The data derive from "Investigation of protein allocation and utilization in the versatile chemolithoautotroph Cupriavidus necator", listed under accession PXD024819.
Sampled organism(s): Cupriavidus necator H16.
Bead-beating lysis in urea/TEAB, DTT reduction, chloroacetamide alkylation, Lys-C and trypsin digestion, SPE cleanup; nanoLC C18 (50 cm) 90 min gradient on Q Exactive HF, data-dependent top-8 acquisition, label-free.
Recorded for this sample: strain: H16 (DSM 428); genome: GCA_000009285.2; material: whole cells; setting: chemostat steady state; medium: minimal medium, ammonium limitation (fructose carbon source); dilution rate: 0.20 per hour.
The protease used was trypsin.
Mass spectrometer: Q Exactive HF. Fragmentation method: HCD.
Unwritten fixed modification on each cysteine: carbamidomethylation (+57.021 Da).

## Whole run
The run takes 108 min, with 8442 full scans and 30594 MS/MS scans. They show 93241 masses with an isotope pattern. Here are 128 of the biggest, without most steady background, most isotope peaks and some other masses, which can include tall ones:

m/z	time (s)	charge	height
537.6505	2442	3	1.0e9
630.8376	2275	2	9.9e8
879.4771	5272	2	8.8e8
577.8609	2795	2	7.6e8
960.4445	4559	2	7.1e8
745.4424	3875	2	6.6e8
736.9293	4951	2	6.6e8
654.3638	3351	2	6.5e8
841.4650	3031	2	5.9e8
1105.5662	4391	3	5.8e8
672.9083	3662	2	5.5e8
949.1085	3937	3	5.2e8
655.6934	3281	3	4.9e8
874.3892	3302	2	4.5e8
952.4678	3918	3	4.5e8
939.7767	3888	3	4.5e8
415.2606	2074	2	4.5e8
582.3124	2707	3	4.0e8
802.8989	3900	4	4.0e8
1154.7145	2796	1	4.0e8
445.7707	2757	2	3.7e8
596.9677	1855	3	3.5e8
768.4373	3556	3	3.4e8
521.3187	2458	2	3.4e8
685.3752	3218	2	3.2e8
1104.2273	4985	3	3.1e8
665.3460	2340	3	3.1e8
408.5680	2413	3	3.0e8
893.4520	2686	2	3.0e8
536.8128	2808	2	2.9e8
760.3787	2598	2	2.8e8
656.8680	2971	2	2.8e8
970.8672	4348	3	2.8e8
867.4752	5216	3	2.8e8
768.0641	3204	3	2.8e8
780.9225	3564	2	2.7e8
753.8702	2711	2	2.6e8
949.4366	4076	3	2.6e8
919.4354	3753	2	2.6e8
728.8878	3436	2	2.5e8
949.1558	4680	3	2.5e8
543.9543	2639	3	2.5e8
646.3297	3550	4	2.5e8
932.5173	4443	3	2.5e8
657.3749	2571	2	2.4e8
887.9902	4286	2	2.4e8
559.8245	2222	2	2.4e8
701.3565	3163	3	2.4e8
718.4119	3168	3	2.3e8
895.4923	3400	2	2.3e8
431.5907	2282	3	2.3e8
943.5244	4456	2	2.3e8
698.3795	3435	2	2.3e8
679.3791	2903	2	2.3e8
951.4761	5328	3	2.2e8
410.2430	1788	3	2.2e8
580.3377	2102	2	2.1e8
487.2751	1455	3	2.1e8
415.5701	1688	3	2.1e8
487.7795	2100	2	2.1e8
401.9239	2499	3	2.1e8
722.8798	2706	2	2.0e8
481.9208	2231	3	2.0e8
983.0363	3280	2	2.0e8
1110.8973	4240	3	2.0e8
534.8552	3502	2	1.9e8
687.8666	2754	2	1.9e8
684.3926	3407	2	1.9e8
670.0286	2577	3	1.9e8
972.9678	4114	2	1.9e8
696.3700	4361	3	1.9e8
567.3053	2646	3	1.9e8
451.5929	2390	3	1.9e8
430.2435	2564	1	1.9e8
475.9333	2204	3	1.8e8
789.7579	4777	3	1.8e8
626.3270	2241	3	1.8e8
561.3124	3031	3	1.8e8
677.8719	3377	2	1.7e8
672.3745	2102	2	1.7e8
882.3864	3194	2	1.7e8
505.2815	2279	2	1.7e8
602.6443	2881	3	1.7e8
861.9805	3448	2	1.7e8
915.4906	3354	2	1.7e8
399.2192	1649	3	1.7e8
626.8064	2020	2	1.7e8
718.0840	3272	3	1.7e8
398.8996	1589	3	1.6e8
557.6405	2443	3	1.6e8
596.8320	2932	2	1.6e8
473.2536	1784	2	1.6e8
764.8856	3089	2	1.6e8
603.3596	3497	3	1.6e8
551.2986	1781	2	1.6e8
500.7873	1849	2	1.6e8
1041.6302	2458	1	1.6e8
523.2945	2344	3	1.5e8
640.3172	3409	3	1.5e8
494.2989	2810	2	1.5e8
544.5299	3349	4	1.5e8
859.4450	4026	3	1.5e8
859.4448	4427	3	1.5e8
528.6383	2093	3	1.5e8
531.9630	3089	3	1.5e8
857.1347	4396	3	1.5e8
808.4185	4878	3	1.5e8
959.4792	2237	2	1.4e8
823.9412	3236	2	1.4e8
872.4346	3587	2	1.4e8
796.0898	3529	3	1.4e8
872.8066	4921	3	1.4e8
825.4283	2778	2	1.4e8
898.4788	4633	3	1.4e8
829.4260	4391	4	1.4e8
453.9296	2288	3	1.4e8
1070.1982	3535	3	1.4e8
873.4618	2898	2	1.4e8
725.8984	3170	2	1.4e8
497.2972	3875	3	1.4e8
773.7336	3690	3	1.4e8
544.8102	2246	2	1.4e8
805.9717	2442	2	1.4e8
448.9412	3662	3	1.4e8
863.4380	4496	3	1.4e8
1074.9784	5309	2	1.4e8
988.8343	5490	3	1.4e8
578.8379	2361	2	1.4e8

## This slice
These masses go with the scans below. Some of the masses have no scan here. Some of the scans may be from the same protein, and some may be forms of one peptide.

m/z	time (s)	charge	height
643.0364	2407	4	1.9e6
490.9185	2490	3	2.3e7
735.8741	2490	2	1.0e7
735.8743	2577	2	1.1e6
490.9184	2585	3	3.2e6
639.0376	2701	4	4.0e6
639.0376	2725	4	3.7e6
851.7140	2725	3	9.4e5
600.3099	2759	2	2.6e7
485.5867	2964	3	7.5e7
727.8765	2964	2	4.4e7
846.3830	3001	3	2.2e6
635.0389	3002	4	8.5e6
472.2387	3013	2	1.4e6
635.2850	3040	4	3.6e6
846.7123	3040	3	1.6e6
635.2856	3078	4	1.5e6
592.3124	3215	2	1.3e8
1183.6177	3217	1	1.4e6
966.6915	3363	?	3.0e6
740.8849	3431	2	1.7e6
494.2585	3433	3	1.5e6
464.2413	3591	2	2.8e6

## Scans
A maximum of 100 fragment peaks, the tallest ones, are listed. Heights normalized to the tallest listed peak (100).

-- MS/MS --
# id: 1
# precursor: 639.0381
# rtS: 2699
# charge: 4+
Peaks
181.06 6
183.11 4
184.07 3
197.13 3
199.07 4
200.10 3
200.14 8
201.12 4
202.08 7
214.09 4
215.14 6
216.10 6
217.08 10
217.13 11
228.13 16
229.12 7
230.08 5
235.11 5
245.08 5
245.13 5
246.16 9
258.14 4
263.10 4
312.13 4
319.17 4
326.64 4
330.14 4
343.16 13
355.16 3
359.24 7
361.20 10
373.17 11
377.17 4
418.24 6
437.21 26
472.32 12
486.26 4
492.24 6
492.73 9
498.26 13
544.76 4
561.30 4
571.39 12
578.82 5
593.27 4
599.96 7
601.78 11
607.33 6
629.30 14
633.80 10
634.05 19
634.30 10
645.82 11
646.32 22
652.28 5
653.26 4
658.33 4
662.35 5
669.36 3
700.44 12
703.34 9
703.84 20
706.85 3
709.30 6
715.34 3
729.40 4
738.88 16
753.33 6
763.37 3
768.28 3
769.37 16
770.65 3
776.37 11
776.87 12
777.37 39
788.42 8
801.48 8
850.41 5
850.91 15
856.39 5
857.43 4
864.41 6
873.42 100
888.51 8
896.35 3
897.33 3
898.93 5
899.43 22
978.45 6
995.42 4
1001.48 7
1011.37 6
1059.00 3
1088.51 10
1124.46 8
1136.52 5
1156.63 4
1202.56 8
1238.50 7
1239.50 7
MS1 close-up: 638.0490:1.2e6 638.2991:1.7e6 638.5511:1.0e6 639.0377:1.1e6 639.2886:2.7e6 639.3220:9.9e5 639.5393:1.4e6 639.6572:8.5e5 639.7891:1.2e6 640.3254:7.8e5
Best candidate: GGLDFM(+15.99)KDDENINSQPFMHWR
Probability: 99%
Peak identities: 361.20 = y2, 498.26 = y3, 629.30 = y4, 776.37 = y5, 873.42 = y6, 437.21 = y6++, 1001.48 = y7, 1088.51 = y8, 544.76 = y8++, 1202.56 = y9, 601.78 = y9++, 658.33 = y10++, 715.34 = y11++, 228.13 = b3, 343.16 = b4, 995.42 = b9, 1124.46 = b10, 1238.50 = b11, 856.39 = y6-NH3, 492.73 = y7-NH3++, 593.27 = y9-NH3++, 200.14 = a3, 312.13 = int. NSQ-H2O, 330.14 = int. NSQ, 1239.50 = b11 isotope

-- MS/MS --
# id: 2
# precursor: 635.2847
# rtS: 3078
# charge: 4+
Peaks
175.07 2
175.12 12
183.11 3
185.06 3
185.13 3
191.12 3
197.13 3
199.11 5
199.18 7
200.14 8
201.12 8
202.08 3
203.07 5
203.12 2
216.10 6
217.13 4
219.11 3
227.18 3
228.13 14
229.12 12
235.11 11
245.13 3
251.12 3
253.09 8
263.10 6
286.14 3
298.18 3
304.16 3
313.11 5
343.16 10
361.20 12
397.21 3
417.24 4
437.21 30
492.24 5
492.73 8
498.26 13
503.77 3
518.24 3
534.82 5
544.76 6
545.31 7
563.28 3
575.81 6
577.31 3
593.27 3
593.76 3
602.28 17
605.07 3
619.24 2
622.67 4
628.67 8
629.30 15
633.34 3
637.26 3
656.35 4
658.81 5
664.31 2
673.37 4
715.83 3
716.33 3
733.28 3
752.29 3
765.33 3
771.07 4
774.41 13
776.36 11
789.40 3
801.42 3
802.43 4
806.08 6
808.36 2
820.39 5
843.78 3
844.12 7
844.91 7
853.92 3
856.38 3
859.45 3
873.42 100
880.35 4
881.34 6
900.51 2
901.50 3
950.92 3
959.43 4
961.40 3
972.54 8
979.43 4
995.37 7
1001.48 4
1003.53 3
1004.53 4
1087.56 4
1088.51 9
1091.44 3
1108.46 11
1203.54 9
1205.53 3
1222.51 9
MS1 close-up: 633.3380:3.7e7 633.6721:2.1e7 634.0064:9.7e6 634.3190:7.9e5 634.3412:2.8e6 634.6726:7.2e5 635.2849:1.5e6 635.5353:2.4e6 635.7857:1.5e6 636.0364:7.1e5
Relative to scan 1, the neutral mass is about 15.01 Da lighter. The peaks in common include scan 1's y3, y4, y5, y6, y6++, y7, y8 and y8++.
Best candidate: GGLDFMKDDENIN(+0.98)SQPFMHWR
Probability: 99%
Peak identities: 175.12 = y1, 361.20 = y2, 498.26 = y3, 629.30 = y4, 776.36 = y5, 873.42 = y6, 437.21 = y6++, 1001.48 = y7, 1088.51 = y8, 544.76 = y8++, 1203.54 = y9, 602.28 = y9++, 658.81 = y10++, 715.83 = y11++, 959.43 = y15++, 228.13 = b3, 343.16 = b4, 979.43 = b9, 1108.46 = b10, 1222.51 = b11, 492.73 = y7-NH3++, 593.27 = y9-H2O++, 593.76 = y9-NH3++, 950.92 = y15-NH3++, 961.40 = b9-H2O, 1091.44 = b10-NH3, 200.14 = a3, 175.07 = int. N(+0.98)S-CO, 185.06 = int. N(+0.98)S-H2O, 201.12 = int. LD-CO, 203.07 = int. N(+0.98)S, 216.10 = int. SQ, 217.13 = int. PF-CO, 229.12 = int. LD, 235.11 = int. DF-CO, 245.13 = int. PF, 263.10 = int. DF, 286.14 = int. GLD, 716.33 = y11++ isotope

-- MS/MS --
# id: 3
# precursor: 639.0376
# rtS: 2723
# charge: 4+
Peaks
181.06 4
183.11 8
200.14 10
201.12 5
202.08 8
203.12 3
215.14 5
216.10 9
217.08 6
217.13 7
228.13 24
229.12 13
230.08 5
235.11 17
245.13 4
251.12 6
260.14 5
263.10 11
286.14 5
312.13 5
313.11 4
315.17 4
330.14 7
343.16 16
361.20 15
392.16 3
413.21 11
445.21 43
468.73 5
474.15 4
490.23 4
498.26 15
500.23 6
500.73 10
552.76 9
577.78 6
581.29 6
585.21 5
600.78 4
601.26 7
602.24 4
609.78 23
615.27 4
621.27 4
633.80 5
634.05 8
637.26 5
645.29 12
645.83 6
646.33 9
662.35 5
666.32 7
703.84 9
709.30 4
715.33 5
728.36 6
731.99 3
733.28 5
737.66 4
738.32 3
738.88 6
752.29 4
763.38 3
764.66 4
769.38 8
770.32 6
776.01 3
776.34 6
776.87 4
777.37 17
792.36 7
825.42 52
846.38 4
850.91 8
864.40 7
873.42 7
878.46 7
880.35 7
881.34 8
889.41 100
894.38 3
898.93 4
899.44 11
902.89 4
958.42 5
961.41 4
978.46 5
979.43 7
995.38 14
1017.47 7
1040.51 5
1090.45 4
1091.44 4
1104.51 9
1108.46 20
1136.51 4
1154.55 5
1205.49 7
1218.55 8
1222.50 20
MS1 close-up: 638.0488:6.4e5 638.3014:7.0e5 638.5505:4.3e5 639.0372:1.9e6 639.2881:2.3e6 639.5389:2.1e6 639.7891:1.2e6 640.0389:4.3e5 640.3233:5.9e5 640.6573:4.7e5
Same precursor as scan 1 and at about the same time. A modification may sit on another residue here, which would move the fragments between the two sites. Recurring here: scan 1's b3, b4, y2 and y3.
Best candidate: GGLDFMKDDENINSQPFM(+15.99)HWR
Probability: 99%
Peak identities: 361.20 = y2, 498.26 = y3, 645.29 = y4, 792.36 = y5, 889.41 = y6, 445.21 = y6++, 1017.47 = y7, 1104.51 = y8, 552.76 = y8++, 1218.55 = y9, 609.78 = y9++, 666.32 = y10++, 902.89 = y14++, 737.66 = y17+++, 776.01 = y18+++, 228.13 = b3, 343.16 = b4, 490.23 = b5, 621.27 = b6, 864.40 = b8, 1108.46 = b10, 1222.50 = b11, 581.29 = y4-CH4SO, 728.36 = y5-CH4SO, 825.42 = y6-CH4SO, 413.21 = y6-CH4SO++, 500.73 = y7-NH3++, 1040.51 = y8-CH4SO, 1154.55 = y9-CH4SO, 577.78 = y9-CH4SO++, 600.78 = y9-H2O++, 601.26 = y9-NH3++, 894.38 = y14-NH3++, 958.42 = y15-NH3++, 846.38 = b8-H2O, 961.41 = b9-H2O, 1090.45 = b10-H2O, 1091.44 = b10-NH3, 1205.49 = b11-NH3, 200.14 = a3, 315.17 = a4, 201.12 = int. LD-CO, 202.08 = int. NS, 216.10 = int. SQ, 217.13 = int. PF-CO, 229.12 = int. LD, 235.11 = int. DF-CO, 245.13 = int. PF, 260.14 = int. MK, 263.10 = int. DF, 286.14 = int. GLD, 312.13 = int. NSQ-H2O, 330.14 = int. NSQ, 392.16 = int. PFM(+15.99), 474.15 = int. DDEN, 776.34 = y18+++ isotope

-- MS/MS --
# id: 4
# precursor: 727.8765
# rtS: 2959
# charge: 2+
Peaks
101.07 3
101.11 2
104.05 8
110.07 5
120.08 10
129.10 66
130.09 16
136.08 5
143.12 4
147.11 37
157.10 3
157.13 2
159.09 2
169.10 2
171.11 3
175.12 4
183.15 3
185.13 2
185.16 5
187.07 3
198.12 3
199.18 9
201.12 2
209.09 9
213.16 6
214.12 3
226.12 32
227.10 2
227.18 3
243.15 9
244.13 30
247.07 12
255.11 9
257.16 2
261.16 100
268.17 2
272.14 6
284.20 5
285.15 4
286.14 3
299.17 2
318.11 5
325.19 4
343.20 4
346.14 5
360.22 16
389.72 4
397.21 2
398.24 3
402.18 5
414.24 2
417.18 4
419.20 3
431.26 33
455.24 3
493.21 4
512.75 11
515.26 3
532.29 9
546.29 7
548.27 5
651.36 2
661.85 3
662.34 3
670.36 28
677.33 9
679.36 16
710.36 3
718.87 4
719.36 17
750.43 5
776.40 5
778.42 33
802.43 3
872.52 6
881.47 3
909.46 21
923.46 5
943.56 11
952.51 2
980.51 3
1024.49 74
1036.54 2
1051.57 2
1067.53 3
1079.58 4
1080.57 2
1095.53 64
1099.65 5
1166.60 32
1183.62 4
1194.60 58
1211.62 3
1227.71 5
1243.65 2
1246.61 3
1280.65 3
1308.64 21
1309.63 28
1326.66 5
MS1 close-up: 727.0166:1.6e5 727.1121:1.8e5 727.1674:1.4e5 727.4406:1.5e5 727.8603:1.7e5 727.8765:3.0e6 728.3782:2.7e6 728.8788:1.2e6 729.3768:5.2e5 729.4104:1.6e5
Best candidate: DRFLFVMDAVNK
Probability: 99%
Peak identities: 147.11 = y1, 261.16 = y2, 360.22 = y3, 431.26 = y4, 546.29 = y5, 677.33 = y6, 776.40 = y7, 923.46 = y8, 1036.54 = y9, 1183.62 = y10, 670.36 = y11++, 272.14 = b2, 419.20 = b3, 532.29 = b4, 679.36 = b5, 778.42 = b6, 389.72 = b6++, 909.46 = b7, 455.24 = b7++, 1024.49 = b8, 512.75 = b8++, 1095.53 = b9, 548.27 = b9++, 1194.60 = b10, 1308.64 = b11, 129.10 = y1-H2O, 130.09 = y1-NH3, 243.15 = y2-H2O, 244.13 = y2-NH3, 343.20 = y3-NH3, 414.24 = y4-NH3, 661.85 = y11-NH3++, 255.11 = b2-NH3, 402.18 = b3-NH3, 515.26 = b4-NH3, 651.36 = a5, 750.43 = a6, 881.47 = a7, 1067.53 = a9, 1166.60 = a10, 1280.65 = a11, 718.87 = prec-H2O++, 719.36 = prec-NH3++, 143.12 = int. AV-CO, 171.11 = int. AV, 187.07 = int. DA, 214.12 = int. VN, 247.07 = int. MD, 285.15 = int. AVN, 286.14 = int. DAV, 318.11 = int. MDA, 346.14 = int. VMD, 417.18 = int. VMDA, 493.21 = int. FVMD, 101.11 = Imm-K, 104.05 = Imm-M, 120.08 = Imm-F, 1309.63 = b11 isotope

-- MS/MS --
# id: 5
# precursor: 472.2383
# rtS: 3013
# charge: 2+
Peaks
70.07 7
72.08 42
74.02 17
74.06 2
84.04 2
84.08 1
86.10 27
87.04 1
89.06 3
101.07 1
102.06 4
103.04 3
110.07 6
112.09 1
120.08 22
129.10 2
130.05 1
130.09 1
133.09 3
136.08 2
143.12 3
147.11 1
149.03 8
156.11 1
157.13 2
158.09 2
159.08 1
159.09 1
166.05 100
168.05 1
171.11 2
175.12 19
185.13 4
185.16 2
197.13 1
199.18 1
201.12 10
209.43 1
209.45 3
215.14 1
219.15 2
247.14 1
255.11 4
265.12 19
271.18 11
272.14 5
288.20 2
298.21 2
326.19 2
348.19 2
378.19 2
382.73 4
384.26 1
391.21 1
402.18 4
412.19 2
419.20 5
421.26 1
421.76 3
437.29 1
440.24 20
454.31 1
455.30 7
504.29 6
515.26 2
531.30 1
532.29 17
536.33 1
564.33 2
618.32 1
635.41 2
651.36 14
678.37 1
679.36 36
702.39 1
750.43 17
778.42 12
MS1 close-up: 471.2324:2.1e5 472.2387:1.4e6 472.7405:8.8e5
Against scan 4, the neutral mass is about 511.28 Da lighter. Recurring here: that scan's b2, b3, b4, b5 and b6. Shifted by that mass: scan 4's y6 to 166.05 (y1 here), y7 to 265.12 (y2 here), y8 to 412.19 (y3 here).
Best candidate: DRFLFVM(+15.99)
Probability: 98%
Peak identities: 166.05 = y1, 265.12 = y2, 412.19 = y3, 272.14 = b2, 419.20 = b3, 532.29 = b4, 679.36 = b5, 778.42 = b6, 102.06 = y1-CH4SO, 201.12 = y2-CH4SO, 348.19 = y3-CH4SO, 255.11 = b2-NH3, 402.18 = b3-NH3, 515.26 = b4-NH3, 391.21 = a3, 504.29 = a4, 651.36 = a5, 750.43 = a6, 440.24 = prec-CH4SO++, 219.15 = int. FV-CO, 247.14 = int. FV, 564.33 = int. RFLF, 72.08 = Imm-V, 86.10 = Imm-L/I, 112.09 = Imm-R-NH3, 120.08 = Imm-F

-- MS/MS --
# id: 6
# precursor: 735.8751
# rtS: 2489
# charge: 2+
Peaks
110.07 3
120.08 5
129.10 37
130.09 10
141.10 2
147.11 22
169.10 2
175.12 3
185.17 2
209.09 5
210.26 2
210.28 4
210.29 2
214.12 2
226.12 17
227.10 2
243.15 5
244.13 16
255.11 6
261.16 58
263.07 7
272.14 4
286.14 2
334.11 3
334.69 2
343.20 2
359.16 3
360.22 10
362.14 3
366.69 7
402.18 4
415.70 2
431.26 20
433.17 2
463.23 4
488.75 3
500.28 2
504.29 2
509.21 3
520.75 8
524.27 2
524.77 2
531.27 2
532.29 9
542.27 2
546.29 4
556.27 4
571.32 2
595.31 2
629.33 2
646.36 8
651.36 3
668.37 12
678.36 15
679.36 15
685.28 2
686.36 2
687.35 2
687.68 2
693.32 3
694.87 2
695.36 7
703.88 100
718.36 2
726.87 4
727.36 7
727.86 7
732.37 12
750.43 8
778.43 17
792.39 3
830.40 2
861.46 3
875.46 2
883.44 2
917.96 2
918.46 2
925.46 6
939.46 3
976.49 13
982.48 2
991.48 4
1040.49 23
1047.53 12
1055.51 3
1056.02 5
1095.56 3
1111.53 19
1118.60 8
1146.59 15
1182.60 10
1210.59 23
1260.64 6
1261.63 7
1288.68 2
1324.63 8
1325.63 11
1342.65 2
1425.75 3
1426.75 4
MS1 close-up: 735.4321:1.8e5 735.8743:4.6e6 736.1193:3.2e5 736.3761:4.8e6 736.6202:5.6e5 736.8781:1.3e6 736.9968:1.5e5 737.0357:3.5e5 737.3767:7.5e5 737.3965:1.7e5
Relative to scan 4, the neutral mass is about 16.00 Da heavier. Recurring here: scan 4's b4, b5, b6, y1, y2, y3, y4 and y5. Moved by the same mass, divided by the ion's charge: scan 4's b7 to 925.46, b7++ to 463.23, b8 to 1040.49, b8++ to 520.75, b9 to 1111.53.
Best candidate: DRFLFVM(+15.99)DAVNK
Probability: 99%
Peak identities: 147.11 = y1, 261.16 = y2, 360.22 = y3, 431.26 = y4, 546.29 = y5, 693.32 = y6, 792.39 = y7, 939.46 = y8, 678.36 = y11++, 272.14 = b2, 532.29 = b4, 679.36 = b5, 778.43 = b6, 925.46 = b7, 463.23 = b7++, 1040.49 = b8, 520.75 = b8++, 1111.53 = b9, 556.27 = b9++, 1210.59 = b10, 1324.63 = b11, 129.10 = y1-H2O, 130.09 = y1-NH3, 243.15 = y2-H2O, 244.13 = y2-NH3, 343.20 = y3-NH3, 629.33 = y6-CH4SO, 875.46 = y8-CH4SO, 1182.60 = y10-NH3, 646.36 = y11-CH4SO++, 255.11 = b2-NH3, 402.18 = b3-NH3, 861.46 = b7-CH4SO, 976.49 = b8-CH4SO, 1047.53 = b9-CH4SO, 1146.59 = b10-CH4SO, 1260.64 = b11-CH4SO, 504.29 = a4, 651.36 = a5, 750.43 = a6, 703.88 = prec-CH4SO++, 726.87 = prec-H2O++, 727.36 = prec-NH3++, 214.12 = int. VN, 263.07 = int. M(+15.99)D, 286.14 = int. DAV, 334.11 = int. M(+15.99)DA, 362.14 = int. VM(+15.99)D, 433.17 = int. VM(+15.99)DA, 509.21 = int. FVM(+15.99)D, 120.08 = Imm-F, 727.86 = prec-NH3++ isotope, 1325.63 = b11 isotope
Looks chimeric with: MRHYEIVFIVHPDQSEQVPAM(+15.99)IER, charge 4, m/z 735.87; its peaks: 175.12 = y1, 732.37 = y6, 830.40 = b6, 1288.68 = b10, 1425.75 = b11

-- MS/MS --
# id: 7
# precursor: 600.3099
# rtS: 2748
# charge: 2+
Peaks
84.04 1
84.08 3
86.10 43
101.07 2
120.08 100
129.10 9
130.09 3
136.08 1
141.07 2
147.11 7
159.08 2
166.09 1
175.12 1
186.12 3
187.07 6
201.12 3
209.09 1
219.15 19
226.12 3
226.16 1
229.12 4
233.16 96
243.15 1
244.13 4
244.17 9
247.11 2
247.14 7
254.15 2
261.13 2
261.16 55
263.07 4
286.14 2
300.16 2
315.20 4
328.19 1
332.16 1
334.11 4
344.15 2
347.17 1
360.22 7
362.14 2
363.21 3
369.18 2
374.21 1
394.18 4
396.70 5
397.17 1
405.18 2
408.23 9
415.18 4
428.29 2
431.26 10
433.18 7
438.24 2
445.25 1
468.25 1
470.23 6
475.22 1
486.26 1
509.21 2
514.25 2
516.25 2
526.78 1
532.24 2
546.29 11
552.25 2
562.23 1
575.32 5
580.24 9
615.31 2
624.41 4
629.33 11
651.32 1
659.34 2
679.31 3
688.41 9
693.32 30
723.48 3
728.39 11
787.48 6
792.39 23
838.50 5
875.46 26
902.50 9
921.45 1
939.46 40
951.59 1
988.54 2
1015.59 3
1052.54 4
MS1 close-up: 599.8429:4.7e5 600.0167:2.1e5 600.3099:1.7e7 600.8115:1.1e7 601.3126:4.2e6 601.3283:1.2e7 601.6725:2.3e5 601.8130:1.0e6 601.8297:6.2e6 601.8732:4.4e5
Against scan 6, this peptide measures about 271.13 Da lighter. Shared peaks include that scan's y1, y3, y4, y5, y6 and y7. Moved by the same mass: scan 6's b4 to 261.16 (b2 here), b5 to 408.23 (b3 here), b10 to 939.46 (b8 here).
Best candidate: FLFVM(+15.99)DAVNK
Probability: 99%
Peak identities: 147.11 = y1, 360.22 = y3, 431.26 = y4, 546.29 = y5, 693.32 = y6, 347.17 = y6++, 792.39 = y7, 396.70 = y7++, 470.23 = y8++, 1052.54 = y9, 526.78 = y9++, 261.16 = b2, 408.23 = b3, 939.46 = b8, 129.10 = y1-H2O, 130.09 = y1-NH3, 243.15 = y2-H2O, 244.13 = y2-NH3, 629.33 = y6-CH4SO, 728.39 = y7-CH4SO, 875.46 = y8-CH4SO, 438.24 = y8-CH4SO++, 988.54 = y9-CH4SO, 921.45 = b8-H2O, 233.16 = a2, 159.08 = int. DA-CO, 187.07 = int. DA, 219.15 = int. FV-CO, 247.11 = int. VM(+15.99), 247.14 = int. FV, 263.07 = int. M(+15.99)D, 286.14 = int. DAV, 334.11 = int. M(+15.99)DA, 362.14 = int. VM(+15.99)D, 394.18 = int. FVM(+15.99), 433.18 = int. VM(+15.99)DA, 509.21 = int. FVM(+15.99)D, 84.08 = Imm-K-NH3, 86.10 = Imm-L/I, 120.08 = Imm-F

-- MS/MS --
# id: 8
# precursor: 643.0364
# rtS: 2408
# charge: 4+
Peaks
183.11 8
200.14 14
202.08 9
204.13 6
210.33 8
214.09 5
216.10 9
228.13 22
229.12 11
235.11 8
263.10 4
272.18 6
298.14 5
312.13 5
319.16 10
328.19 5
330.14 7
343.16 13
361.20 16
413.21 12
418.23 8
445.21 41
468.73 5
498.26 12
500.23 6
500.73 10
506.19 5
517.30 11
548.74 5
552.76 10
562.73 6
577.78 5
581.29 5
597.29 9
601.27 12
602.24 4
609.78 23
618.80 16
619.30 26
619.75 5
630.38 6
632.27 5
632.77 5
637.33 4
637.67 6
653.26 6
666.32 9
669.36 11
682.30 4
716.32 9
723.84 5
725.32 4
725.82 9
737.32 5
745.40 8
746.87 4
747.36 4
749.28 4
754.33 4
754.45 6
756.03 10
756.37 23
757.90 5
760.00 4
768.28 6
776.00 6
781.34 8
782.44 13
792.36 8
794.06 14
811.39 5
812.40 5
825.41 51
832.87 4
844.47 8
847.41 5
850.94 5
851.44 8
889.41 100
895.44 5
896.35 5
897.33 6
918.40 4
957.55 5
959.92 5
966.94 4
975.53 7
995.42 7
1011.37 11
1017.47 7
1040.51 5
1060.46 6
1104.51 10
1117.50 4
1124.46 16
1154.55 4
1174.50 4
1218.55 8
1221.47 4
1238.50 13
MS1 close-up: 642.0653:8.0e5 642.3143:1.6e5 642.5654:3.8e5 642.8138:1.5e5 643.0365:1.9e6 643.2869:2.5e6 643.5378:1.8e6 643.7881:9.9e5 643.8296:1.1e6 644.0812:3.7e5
Compared with scan 1, this peptide measures about 15.99 Da heavier. The peaks in common include that scan's b3, b4, b9, b10, b11, y2 and y3. Moved by the same mass, divided by the ion's charge: that scan's y5 to 792.36, y6 to 889.41, y6++ to 445.21, y7 to 1017.47, y8 to 1104.51.
Best candidate: GGLDFM(+15.99)KDDENINSQPFM(+15.99)HWR
Probability: 99%
Peak identities: 361.20 = y2, 498.26 = y3, 792.36 = y5, 889.41 = y6, 445.21 = y6++, 1017.47 = y7, 1104.51 = y8, 552.76 = y8++, 1218.55 = y9, 609.78 = y9++, 666.32 = y10++, 966.94 = y15++, 781.34 = y18+++, 228.13 = b3, 343.16 = b4, 995.42 = b9, 1124.46 = b10, 562.73 = b10++, 1238.50 = b11, 619.75 = b11++, 581.29 = y4-CH4SO, 825.41 = y6-CH4SO, 413.21 = y6-CH4SO++, 500.73 = y7-NH3++, 1040.51 = y8-CH4SO, 1154.55 = y9-CH4SO, 577.78 = y9-CH4SO++, 601.27 = y9-NH3++, 1060.46 = b10-CH4SO, 1174.50 = b11-CH4SO, 1221.47 = b11-NH3, 200.14 = a3, 312.13 = int. NSQ-H2O, 330.14 = int. NSQ, 506.19 = int. M(+15.99)KDD

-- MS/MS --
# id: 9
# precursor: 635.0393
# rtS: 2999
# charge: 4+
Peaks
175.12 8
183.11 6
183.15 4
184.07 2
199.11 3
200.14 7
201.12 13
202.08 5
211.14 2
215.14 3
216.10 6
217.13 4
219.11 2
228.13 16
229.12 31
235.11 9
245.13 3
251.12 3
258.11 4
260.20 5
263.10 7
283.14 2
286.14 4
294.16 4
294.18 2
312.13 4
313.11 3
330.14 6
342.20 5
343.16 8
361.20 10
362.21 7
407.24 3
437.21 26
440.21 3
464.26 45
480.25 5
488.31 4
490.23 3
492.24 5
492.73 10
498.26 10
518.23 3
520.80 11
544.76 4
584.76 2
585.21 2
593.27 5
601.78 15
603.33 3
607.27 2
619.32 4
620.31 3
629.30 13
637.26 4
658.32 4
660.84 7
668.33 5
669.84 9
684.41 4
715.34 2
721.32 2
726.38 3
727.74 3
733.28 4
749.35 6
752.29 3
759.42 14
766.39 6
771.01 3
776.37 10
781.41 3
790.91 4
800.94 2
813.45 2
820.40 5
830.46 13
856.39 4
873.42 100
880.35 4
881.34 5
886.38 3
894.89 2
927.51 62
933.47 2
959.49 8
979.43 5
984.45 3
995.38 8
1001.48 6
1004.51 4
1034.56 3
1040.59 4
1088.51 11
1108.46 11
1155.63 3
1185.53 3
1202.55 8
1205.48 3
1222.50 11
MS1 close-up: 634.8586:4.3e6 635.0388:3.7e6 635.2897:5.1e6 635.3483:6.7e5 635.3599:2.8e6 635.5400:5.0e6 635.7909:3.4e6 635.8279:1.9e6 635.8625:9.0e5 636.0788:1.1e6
Compared with scan 2, the neutral mass is about 0.98 Da lighter. The peaks in common include that scan's y3, y4, y5, y6, y6++, y7, y8 and y8++. Shifted by that mass, divided by the ion's charge: scan 2's y9 to 1202.55, y9++ to 601.78, y10++ to 658.32.
Best candidate: GGLDFMKDDENINSQPFMHWR
Probability: 99%
Peak identities: 175.12 = y1, 361.20 = y2, 498.26 = y3, 629.30 = y4, 776.37 = y5, 873.42 = y6, 437.21 = y6++, 1001.48 = y7, 1088.51 = y8, 544.76 = y8++, 1202.55 = y9, 601.78 = y9++, 658.32 = y10++, 894.89 = y14++, 228.13 = b3, 343.16 = b4, 490.23 = b5, 1108.46 = b10, 1222.50 = b11, 480.25 = y3-H2O, 856.39 = y6-NH3, 984.45 = y7-NH3, 492.73 = y7-NH3++, 1185.53 = y9-NH3, 593.27 = y9-NH3++, 886.38 = y14-NH3++, 1205.48 = b11-NH3, 200.14 = a3, 184.07 = int. NS-H2O, 201.12 = int. LD-CO, 202.08 = int. NS, 216.10 = int. SQ, 217.13 = int. PF-CO, 229.12 = int. LD, 235.11 = int. DF-CO, 245.13 = int. PF, 263.10 = int. DF, 286.14 = int. GLD, 312.13 = int. NSQ-H2O, 330.14 = int. NSQ

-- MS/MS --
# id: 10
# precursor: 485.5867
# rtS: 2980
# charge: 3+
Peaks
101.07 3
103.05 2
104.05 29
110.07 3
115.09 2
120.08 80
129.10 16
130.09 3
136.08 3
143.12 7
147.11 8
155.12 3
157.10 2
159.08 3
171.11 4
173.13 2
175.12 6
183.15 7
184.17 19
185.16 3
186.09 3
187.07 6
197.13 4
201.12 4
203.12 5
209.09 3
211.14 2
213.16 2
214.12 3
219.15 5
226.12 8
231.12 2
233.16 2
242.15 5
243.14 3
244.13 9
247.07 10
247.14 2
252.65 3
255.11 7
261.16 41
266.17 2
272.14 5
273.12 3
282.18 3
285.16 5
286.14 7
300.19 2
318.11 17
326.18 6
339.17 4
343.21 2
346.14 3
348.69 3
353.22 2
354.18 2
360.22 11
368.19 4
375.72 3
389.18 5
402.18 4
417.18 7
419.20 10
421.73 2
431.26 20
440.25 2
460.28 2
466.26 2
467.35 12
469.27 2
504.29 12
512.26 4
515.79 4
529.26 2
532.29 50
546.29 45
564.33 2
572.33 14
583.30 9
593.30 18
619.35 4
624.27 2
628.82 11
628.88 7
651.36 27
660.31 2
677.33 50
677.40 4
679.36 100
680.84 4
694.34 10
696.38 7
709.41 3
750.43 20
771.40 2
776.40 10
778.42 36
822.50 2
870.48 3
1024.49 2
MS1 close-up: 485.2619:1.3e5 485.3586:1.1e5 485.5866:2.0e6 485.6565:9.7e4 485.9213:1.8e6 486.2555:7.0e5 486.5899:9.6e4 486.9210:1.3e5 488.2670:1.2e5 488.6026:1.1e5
The same neutral mass as scan 4, in a different charge state and at about the same time. Recurring here: scan 4's b8, y1, y2, y3, y4, y5, y6 and y7.
Best candidate: DRFLFVMDAVNK
Probability: 99%
Peak identities: 147.11 = y1, 261.16 = y2, 360.22 = y3, 431.26 = y4, 546.29 = y5, 677.33 = y6, 339.17 = y6++, 776.40 = y7, 272.14 = b2, 419.20 = b3, 532.29 = b4, 679.36 = b5, 778.42 = b6, 1024.49 = b8, 129.10 = y1-H2O, 130.09 = y1-NH3, 243.14 = y2-H2O, 244.13 = y2-NH3, 529.26 = y5-NH3, 660.31 = y6-NH3, 255.11 = b2-NH3, 402.18 = b3-NH3, 504.29 = a4, 651.36 = a5, 750.43 = a6, 143.12 = int. AV-CO, 159.08 = int. DA-CO, 171.11 = int. AV, 187.07 = int. DA, 203.12 = int. VM-CO, 214.12 = int. VN, 219.15 = int. FV-CO, 231.12 = int. VM, 247.07 = int. MD, 247.14 = int. FV, 285.16 = int. AVN, 286.14 = int. DAV, 318.11 = int. MDA, 346.14 = int. VMD, 417.18 = int. VMDA, 564.33 = int. RFLF, 104.05 = Imm-M, 120.08 = Imm-F

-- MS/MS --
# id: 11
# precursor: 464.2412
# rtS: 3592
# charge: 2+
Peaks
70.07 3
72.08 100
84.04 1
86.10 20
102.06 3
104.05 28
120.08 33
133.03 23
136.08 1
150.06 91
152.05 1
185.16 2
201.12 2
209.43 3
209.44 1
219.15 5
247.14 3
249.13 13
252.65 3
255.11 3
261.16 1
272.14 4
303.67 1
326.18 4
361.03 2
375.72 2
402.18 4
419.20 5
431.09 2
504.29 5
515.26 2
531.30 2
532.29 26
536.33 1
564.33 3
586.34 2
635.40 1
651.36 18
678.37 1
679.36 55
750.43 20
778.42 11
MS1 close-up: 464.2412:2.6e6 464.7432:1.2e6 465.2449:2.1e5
Relative to scan 5, the neutral mass is about 15.99 Da lighter. Shared peaks include that scan's b2, b3, b4, b5 and b6. Shifted by that mass: that scan's y1 to 150.06, y2 to 249.13.
Best candidate: DRFLFVM
Probability: 95%
Peak identities: 150.06 = y1, 249.13 = y2, 272.14 = b2, 419.20 = b3, 532.29 = b4, 679.36 = b5, 778.42 = b6, 255.11 = b2-NH3, 402.18 = b3-NH3, 515.26 = b4-NH3, 504.29 = a4, 651.36 = a5, 750.43 = a6, 219.15 = int. FV-CO, 247.14 = int. FV, 261.16 = int. FL, 564.33 = int. RFLF, 72.08 = Imm-V, 86.10 = Imm-L/I, 104.05 = Imm-M, 120.08 = Imm-F

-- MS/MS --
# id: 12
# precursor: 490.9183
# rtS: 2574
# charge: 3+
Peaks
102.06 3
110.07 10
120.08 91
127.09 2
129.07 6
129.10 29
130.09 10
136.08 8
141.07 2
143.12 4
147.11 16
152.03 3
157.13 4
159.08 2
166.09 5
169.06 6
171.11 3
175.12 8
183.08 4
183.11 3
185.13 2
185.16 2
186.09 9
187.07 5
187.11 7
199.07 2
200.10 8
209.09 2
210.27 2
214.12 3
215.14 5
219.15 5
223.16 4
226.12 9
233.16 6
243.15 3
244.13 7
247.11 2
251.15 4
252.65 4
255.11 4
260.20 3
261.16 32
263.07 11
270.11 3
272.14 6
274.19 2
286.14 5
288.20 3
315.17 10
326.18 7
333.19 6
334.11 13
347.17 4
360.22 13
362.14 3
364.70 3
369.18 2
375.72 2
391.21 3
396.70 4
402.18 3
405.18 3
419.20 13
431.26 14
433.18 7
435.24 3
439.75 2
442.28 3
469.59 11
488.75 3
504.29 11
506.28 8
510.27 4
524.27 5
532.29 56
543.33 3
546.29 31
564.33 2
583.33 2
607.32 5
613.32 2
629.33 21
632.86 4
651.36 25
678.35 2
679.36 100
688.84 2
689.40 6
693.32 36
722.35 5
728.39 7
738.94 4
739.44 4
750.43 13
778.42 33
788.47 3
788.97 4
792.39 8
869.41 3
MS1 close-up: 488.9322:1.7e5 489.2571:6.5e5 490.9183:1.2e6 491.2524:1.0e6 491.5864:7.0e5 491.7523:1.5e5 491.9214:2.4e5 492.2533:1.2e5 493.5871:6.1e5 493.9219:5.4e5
Same neutral mass as scan 6, at another charge. Shared peaks include that scan's b6, y1, y2, y3, y4, y5, y6 and y7.
Best candidate: DRFLFVM(+15.99)DAVNK
Probability: 99%
Peak identities: 147.11 = y1, 261.16 = y2, 360.22 = y3, 431.26 = y4, 546.29 = y5, 693.32 = y6, 347.17 = y6++, 792.39 = y7, 396.70 = y7++, 272.14 = b2, 419.20 = b3, 532.29 = b4, 679.36 = b5, 778.42 = b6, 129.10 = y1-H2O, 130.09 = y1-NH3, 243.15 = y2-H2O, 244.13 = y2-NH3, 629.33 = y6-CH4SO, 315.17 = y6-CH4SO++, 728.39 = y7-CH4SO, 364.70 = y7-CH4SO++, 255.11 = b2-NH3, 402.18 = b3-NH3, 391.21 = a3, 504.29 = a4, 651.36 = a5, 750.43 = a6, 469.59 = prec-CH4SO+++, 143.12 = int. AV-CO, 159.08 = int. DA-CO, 171.11 = int. AV, 187.07 = int. DA, 214.12 = int. VN, 247.11 = int. VM(+15.99), 263.07 = int. M(+15.99)D, 286.14 = int. DAV, 334.11 = int. M(+15.99)DA, 362.14 = int. VM(+15.99)D, 433.18 = int. VM(+15.99)DA, 564.33 = int. RFLF, 120.08 = Imm-F

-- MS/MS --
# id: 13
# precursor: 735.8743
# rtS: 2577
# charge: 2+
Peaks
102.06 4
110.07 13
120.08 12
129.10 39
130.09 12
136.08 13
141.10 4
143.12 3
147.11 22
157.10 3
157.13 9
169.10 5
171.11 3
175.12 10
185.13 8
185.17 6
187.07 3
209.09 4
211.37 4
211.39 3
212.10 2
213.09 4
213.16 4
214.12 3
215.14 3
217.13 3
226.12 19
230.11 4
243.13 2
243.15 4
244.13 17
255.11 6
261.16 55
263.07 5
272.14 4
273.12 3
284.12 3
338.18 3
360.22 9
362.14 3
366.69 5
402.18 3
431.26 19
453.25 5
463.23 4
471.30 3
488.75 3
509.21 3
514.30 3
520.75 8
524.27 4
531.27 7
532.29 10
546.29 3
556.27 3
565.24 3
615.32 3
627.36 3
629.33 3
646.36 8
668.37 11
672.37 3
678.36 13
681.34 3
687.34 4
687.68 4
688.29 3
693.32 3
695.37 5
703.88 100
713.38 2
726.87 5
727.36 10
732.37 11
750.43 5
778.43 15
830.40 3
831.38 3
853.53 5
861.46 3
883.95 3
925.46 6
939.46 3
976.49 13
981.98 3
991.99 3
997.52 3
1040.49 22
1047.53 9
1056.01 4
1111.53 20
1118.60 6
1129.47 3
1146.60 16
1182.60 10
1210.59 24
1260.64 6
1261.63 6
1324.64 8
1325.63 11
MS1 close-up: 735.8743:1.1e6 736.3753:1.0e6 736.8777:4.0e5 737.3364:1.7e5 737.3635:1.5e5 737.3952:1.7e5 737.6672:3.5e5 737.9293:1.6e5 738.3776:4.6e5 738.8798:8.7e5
The same neutral mass as scan 12, in a different charge state and at about the same time. Shared peaks include scan 12's b4, b6, y1, y2, y3, y4, y5 and y6.
Best candidate: DRFLFVM(+15.99)DAVNK
Probability: 99%
Peak identities: 147.11 = y1, 261.16 = y2, 360.22 = y3, 431.26 = y4, 546.29 = y5, 693.32 = y6, 939.46 = y8, 678.36 = y11++, 272.14 = b2, 532.29 = b4, 778.43 = b6, 925.46 = b7, 463.23 = b7++, 1040.49 = b8, 520.75 = b8++, 1111.53 = b9, 556.27 = b9++, 1210.59 = b10, 1324.64 = b11, 129.10 = y1-H2O, 130.09 = y1-NH3, 243.15 = y2-H2O, 244.13 = y2-NH3, 629.33 = y6-CH4SO, 646.36 = y11-CH4SO++, 255.11 = b2-NH3, 402.18 = b3-NH3, 861.46 = b7-CH4SO, 976.49 = b8-CH4SO, 1047.53 = b9-CH4SO, 1146.60 = b10-CH4SO, 1260.64 = b11-CH4SO, 750.43 = a6, 1182.60 = a10, 703.88 = prec-CH4SO++, 726.87 = prec-H2O++, 727.36 = prec-NH3++, 362.14 = int. VM(+15.99)D, 509.21 = int. FVM(+15.99)D, 120.08 = Imm-F
Looks chimeric with: ESREGEPQTDIIILTHITR, charge 3, m/z 736.73; its peaks: 175.12 = y1, 627.36 = y5, 688.29 = b6, 853.53 = y7, 1129.47 = b10

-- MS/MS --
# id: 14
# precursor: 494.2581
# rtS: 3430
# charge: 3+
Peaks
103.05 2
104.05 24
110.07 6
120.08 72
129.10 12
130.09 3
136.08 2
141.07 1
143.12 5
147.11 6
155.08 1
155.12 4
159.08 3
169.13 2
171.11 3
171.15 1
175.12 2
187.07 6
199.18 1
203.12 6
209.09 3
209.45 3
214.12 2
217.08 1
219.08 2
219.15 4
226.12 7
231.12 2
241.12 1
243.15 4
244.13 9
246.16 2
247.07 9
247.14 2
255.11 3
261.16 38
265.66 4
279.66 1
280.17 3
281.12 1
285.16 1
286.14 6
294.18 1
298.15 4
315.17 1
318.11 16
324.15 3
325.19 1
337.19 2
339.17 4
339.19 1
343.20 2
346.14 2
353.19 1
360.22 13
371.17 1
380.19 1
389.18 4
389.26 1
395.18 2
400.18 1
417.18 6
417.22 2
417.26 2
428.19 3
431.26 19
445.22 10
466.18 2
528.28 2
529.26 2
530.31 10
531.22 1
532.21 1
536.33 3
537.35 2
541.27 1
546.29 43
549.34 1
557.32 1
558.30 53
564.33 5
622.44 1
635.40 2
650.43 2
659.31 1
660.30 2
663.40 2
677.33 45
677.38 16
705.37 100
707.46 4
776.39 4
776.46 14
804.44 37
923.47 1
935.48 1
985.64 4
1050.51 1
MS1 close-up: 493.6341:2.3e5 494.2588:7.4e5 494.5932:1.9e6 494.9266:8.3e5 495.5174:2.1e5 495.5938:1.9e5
Compared with scan 4, this peptide measures about 26.01 Da heavier. Recurring here: scan 4's y1, y2, y3, y4, y5, y6 and y8. Moved by the same mass: scan 4's b2 to 298.15, b3 to 445.22, b4 to 558.30, b5 to 705.37, b6 to 804.44.
Best candidate: (+26.02)-DRFLFVMDAVNK
Probability: 85%
Peak identities: 147.11 = y1, 261.16 = y2, 360.22 = y3, 431.26 = y4, 546.29 = y5, 677.33 = y6, 339.17 = y6++, 923.47 = y8, 298.15 = b2, 445.22 = b3, 558.30 = b4, 279.66 = b4++, 705.37 = b5, 353.19 = b5++, 804.44 = b6, 935.48 = b7, 1050.51 = b8, 129.10 = y1-H2O, 130.09 = y1-NH3, 243.15 = y2-H2O, 244.13 = y2-NH3, 343.20 = y3-NH3, 528.28 = y5-H2O, 529.26 = y5-NH3, 659.31 = y6-H2O, 660.30 = y6-NH3, 380.19 = y7-NH3++, 281.12 = b2-NH3, 141.07 = b2-NH3++, 428.19 = b3-NH3, 541.27 = b4-NH3, 417.22 = a3, 530.31 = a4, 677.38 = a5, 143.12 = int. AV-CO, 159.08 = int. DA-CO, 171.11 = int. AV, 187.07 = int. DA, 203.12 = int. VM-CO, 214.12 = int. VN, 219.08 = int. MD-CO, 219.15 = int. FV-CO, 231.12 = int. VM, 247.07 = int. MD, 247.14 = int. FV, 285.16 = int. AVN, 286.14 = int. DAV, 318.11 = int. MDA, 346.14 = int. VMD, 400.18 = int. DAVN, 417.18 = int. VMDA, 417.26 = int. RFL, 564.33 = int. RFLF, 104.05 = Imm-M, 120.08 = Imm-F

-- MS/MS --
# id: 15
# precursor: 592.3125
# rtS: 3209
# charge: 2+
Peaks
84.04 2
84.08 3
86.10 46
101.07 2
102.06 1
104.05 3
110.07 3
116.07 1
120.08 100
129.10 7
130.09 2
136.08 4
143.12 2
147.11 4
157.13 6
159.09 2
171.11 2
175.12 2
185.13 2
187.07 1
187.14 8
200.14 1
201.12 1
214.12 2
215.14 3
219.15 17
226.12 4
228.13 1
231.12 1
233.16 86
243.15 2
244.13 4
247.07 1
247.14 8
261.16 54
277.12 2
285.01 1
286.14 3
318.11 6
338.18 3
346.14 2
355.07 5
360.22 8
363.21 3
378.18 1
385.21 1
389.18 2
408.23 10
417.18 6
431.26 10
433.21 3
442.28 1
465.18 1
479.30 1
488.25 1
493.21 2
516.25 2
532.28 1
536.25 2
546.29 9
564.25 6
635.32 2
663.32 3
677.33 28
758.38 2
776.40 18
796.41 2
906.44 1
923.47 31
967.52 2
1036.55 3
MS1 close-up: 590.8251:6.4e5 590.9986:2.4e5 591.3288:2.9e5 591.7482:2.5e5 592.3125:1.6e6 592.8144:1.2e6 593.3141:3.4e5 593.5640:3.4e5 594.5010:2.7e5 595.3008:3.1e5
Against scan 7, the neutral mass is about 15.99 Da lighter. Shared peaks include scan 7's b2, b3, y1, y3, y4 and y5. Moved by the same mass: scan 7's b8 to 923.47, y6 to 677.33, y7 to 776.40, y9 to 1036.55.
Best candidate: FLFVMDAVNK
Probability: 99%
Peak identities: 147.11 = y1, 360.22 = y3, 431.26 = y4, 546.29 = y5, 677.33 = y6, 776.40 = y7, 1036.55 = y9, 261.16 = b2, 408.23 = b3, 923.47 = b8, 129.10 = y1-H2O, 130.09 = y1-NH3, 243.15 = y2-H2O, 244.13 = y2-NH3, 758.38 = y7-H2O, 906.44 = y8-NH3, 233.16 = a2, 143.12 = int. AV-CO, 171.11 = int. AV, 187.07 = int. DA, 214.12 = int. VN, 219.15 = int. FV-CO, 231.12 = int. VM, 247.07 = int. MD, 247.14 = int. FV, 286.14 = int. DAV, 318.11 = int. MDA, 346.14 = int. VMD, 378.18 = int. FVM, 417.18 = int. VMDA, 493.21 = int. FVMD, 84.08 = Imm-K-NH3, 86.10 = Imm-L/I, 104.05 = Imm-M, 120.08 = Imm-F

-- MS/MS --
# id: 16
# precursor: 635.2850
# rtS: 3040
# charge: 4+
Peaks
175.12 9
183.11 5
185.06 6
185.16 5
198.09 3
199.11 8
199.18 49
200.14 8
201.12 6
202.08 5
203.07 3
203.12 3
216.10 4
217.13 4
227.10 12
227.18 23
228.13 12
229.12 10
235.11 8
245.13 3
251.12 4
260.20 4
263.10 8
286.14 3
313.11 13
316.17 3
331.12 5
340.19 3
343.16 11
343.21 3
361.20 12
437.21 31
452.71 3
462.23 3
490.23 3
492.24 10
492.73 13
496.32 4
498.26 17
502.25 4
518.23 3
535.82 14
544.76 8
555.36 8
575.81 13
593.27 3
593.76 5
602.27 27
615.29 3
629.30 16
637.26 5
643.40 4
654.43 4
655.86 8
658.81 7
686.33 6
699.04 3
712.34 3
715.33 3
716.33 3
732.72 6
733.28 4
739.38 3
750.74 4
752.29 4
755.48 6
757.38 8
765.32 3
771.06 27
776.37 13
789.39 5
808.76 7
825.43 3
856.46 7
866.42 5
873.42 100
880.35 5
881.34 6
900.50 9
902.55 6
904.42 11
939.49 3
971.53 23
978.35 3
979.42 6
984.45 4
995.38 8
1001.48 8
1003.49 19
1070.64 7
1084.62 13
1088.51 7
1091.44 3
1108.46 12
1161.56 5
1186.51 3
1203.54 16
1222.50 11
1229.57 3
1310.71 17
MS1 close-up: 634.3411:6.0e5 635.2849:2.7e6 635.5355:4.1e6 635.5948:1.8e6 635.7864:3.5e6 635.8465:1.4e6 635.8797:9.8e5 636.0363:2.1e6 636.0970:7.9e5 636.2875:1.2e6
The same precursor as scan 2. Shared peaks include that scan's y6, y6++, y7, y8, y8++, y9, y9++ and y10++.
Best candidate: GGLDFMKDDENIN(+0.98)SQPFMHWR
Probability: 99%
Peak identities: 175.12 = y1, 361.20 = y2, 498.26 = y3, 629.30 = y4, 776.37 = y5, 873.42 = y6, 437.21 = y6++, 1001.48 = y7, 1088.51 = y8, 544.76 = y8++, 1203.54 = y9, 602.27 = y9++, 658.81 = y10++, 228.13 = b3, 343.16 = b4, 490.23 = b5, 979.42 = b9, 1108.46 = b10, 1222.50 = b11, 984.45 = y7-NH3, 492.73 = y7-NH3++, 1186.51 = y9-NH3, 593.27 = y9-H2O++, 593.76 = y9-NH3++, 1091.44 = b10-NH3, 200.14 = a3, 462.23 = a5, 185.06 = int. N(+0.98)S-H2O, 198.09 = int. SQ-H2O, 201.12 = int. LD-CO, 203.07 = int. N(+0.98)S, 216.10 = int. SQ, 217.13 = int. PF-CO, 229.12 = int. LD, 235.11 = int. DF-CO, 245.13 = int. PF, 263.10 = int. DF, 286.14 = int. GLD, 313.11 = int. N(+0.98)SQ-H2O, 331.12 = int. N(+0.98)SQ

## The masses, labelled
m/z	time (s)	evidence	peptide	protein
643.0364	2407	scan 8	GGLDFM(+15.99)KDDENINSQPFM(+15.99)HWR	cbbL1 (or a close relative)
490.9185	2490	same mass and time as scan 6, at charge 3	DRFLFVM(+15.99)DAVNK	cbbL1 (or a close relative)
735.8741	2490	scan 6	DRFLFVM(+15.99)DAVNK	cbbL1 (or a close relative)
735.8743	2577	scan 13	DRFLFVM(+15.99)DAVNK	cbbL1 (or a close relative)
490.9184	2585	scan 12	DRFLFVM(+15.99)DAVNK	cbbL1 (or a close relative)
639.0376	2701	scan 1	GGLDFM(+15.99)KDDENINSQPFMHWR	cbbL1 (or a close relative)
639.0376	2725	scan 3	GGLDFMKDDENINSQPFM(+15.99)HWR	cbbL1 (or a close relative)
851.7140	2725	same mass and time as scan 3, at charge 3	GGLDFMKDDENINSQPFM(+15.99)HWR	cbbL1 (or a close relative)
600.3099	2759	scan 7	FLFVM(+15.99)DAVNK	cbbL1 (or a close relative)
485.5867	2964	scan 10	DRFLFVMDAVNK	cbbL1 (or a close relative)
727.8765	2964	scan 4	DRFLFVMDAVNK	cbbL1 (or a close relative)
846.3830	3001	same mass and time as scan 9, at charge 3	GGLDFMKDDENINSQPFMHWR	cbbL1 (or a close relative)
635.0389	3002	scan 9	GGLDFMKDDENINSQPFMHWR	cbbL1 (or a close relative)
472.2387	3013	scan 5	DRFLFVM(+15.99)	cbbL1 (or a close relative)
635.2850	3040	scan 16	GGLDFMKDDENIN(+0.98)SQPFMHWR	cbbL1 (or a close relative)
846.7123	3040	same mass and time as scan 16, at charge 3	GGLDFMKDDENIN(+0.98)SQPFMHWR	cbbL1 (or a close relative)
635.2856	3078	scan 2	GGLDFMKDDENIN(+0.98)SQPFMHWR	cbbL1 (or a close relative)
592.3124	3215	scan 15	FLFVMDAVNK	cbbL1 (or a close relative)
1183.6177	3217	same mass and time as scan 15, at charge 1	FLFVMDAVNK	cbbL1 (or a close relative)
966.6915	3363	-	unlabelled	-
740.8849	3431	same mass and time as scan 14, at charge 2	(+26.02)-DRFLFVMDAVNK	cbbL1 (or a close relative)
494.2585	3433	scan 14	(+26.02)-DRFLFVMDAVNK	cbbL1 (or a close relative)
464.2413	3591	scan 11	DRFLFVM	cbbL1 (or a close relative)

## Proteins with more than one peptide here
- Scans 1, 2, 3, 4, 5, 6, 7, 8, 9, 10, 11, 12, 13, 14, 15 and 16: 4 peptides of Ribulose bisphosphate carboxylase large chain, chromosomal (cbbL1, Q0K1E0). These scans cover residues 198-230 of its 486 residues. Each could also come from a close relative.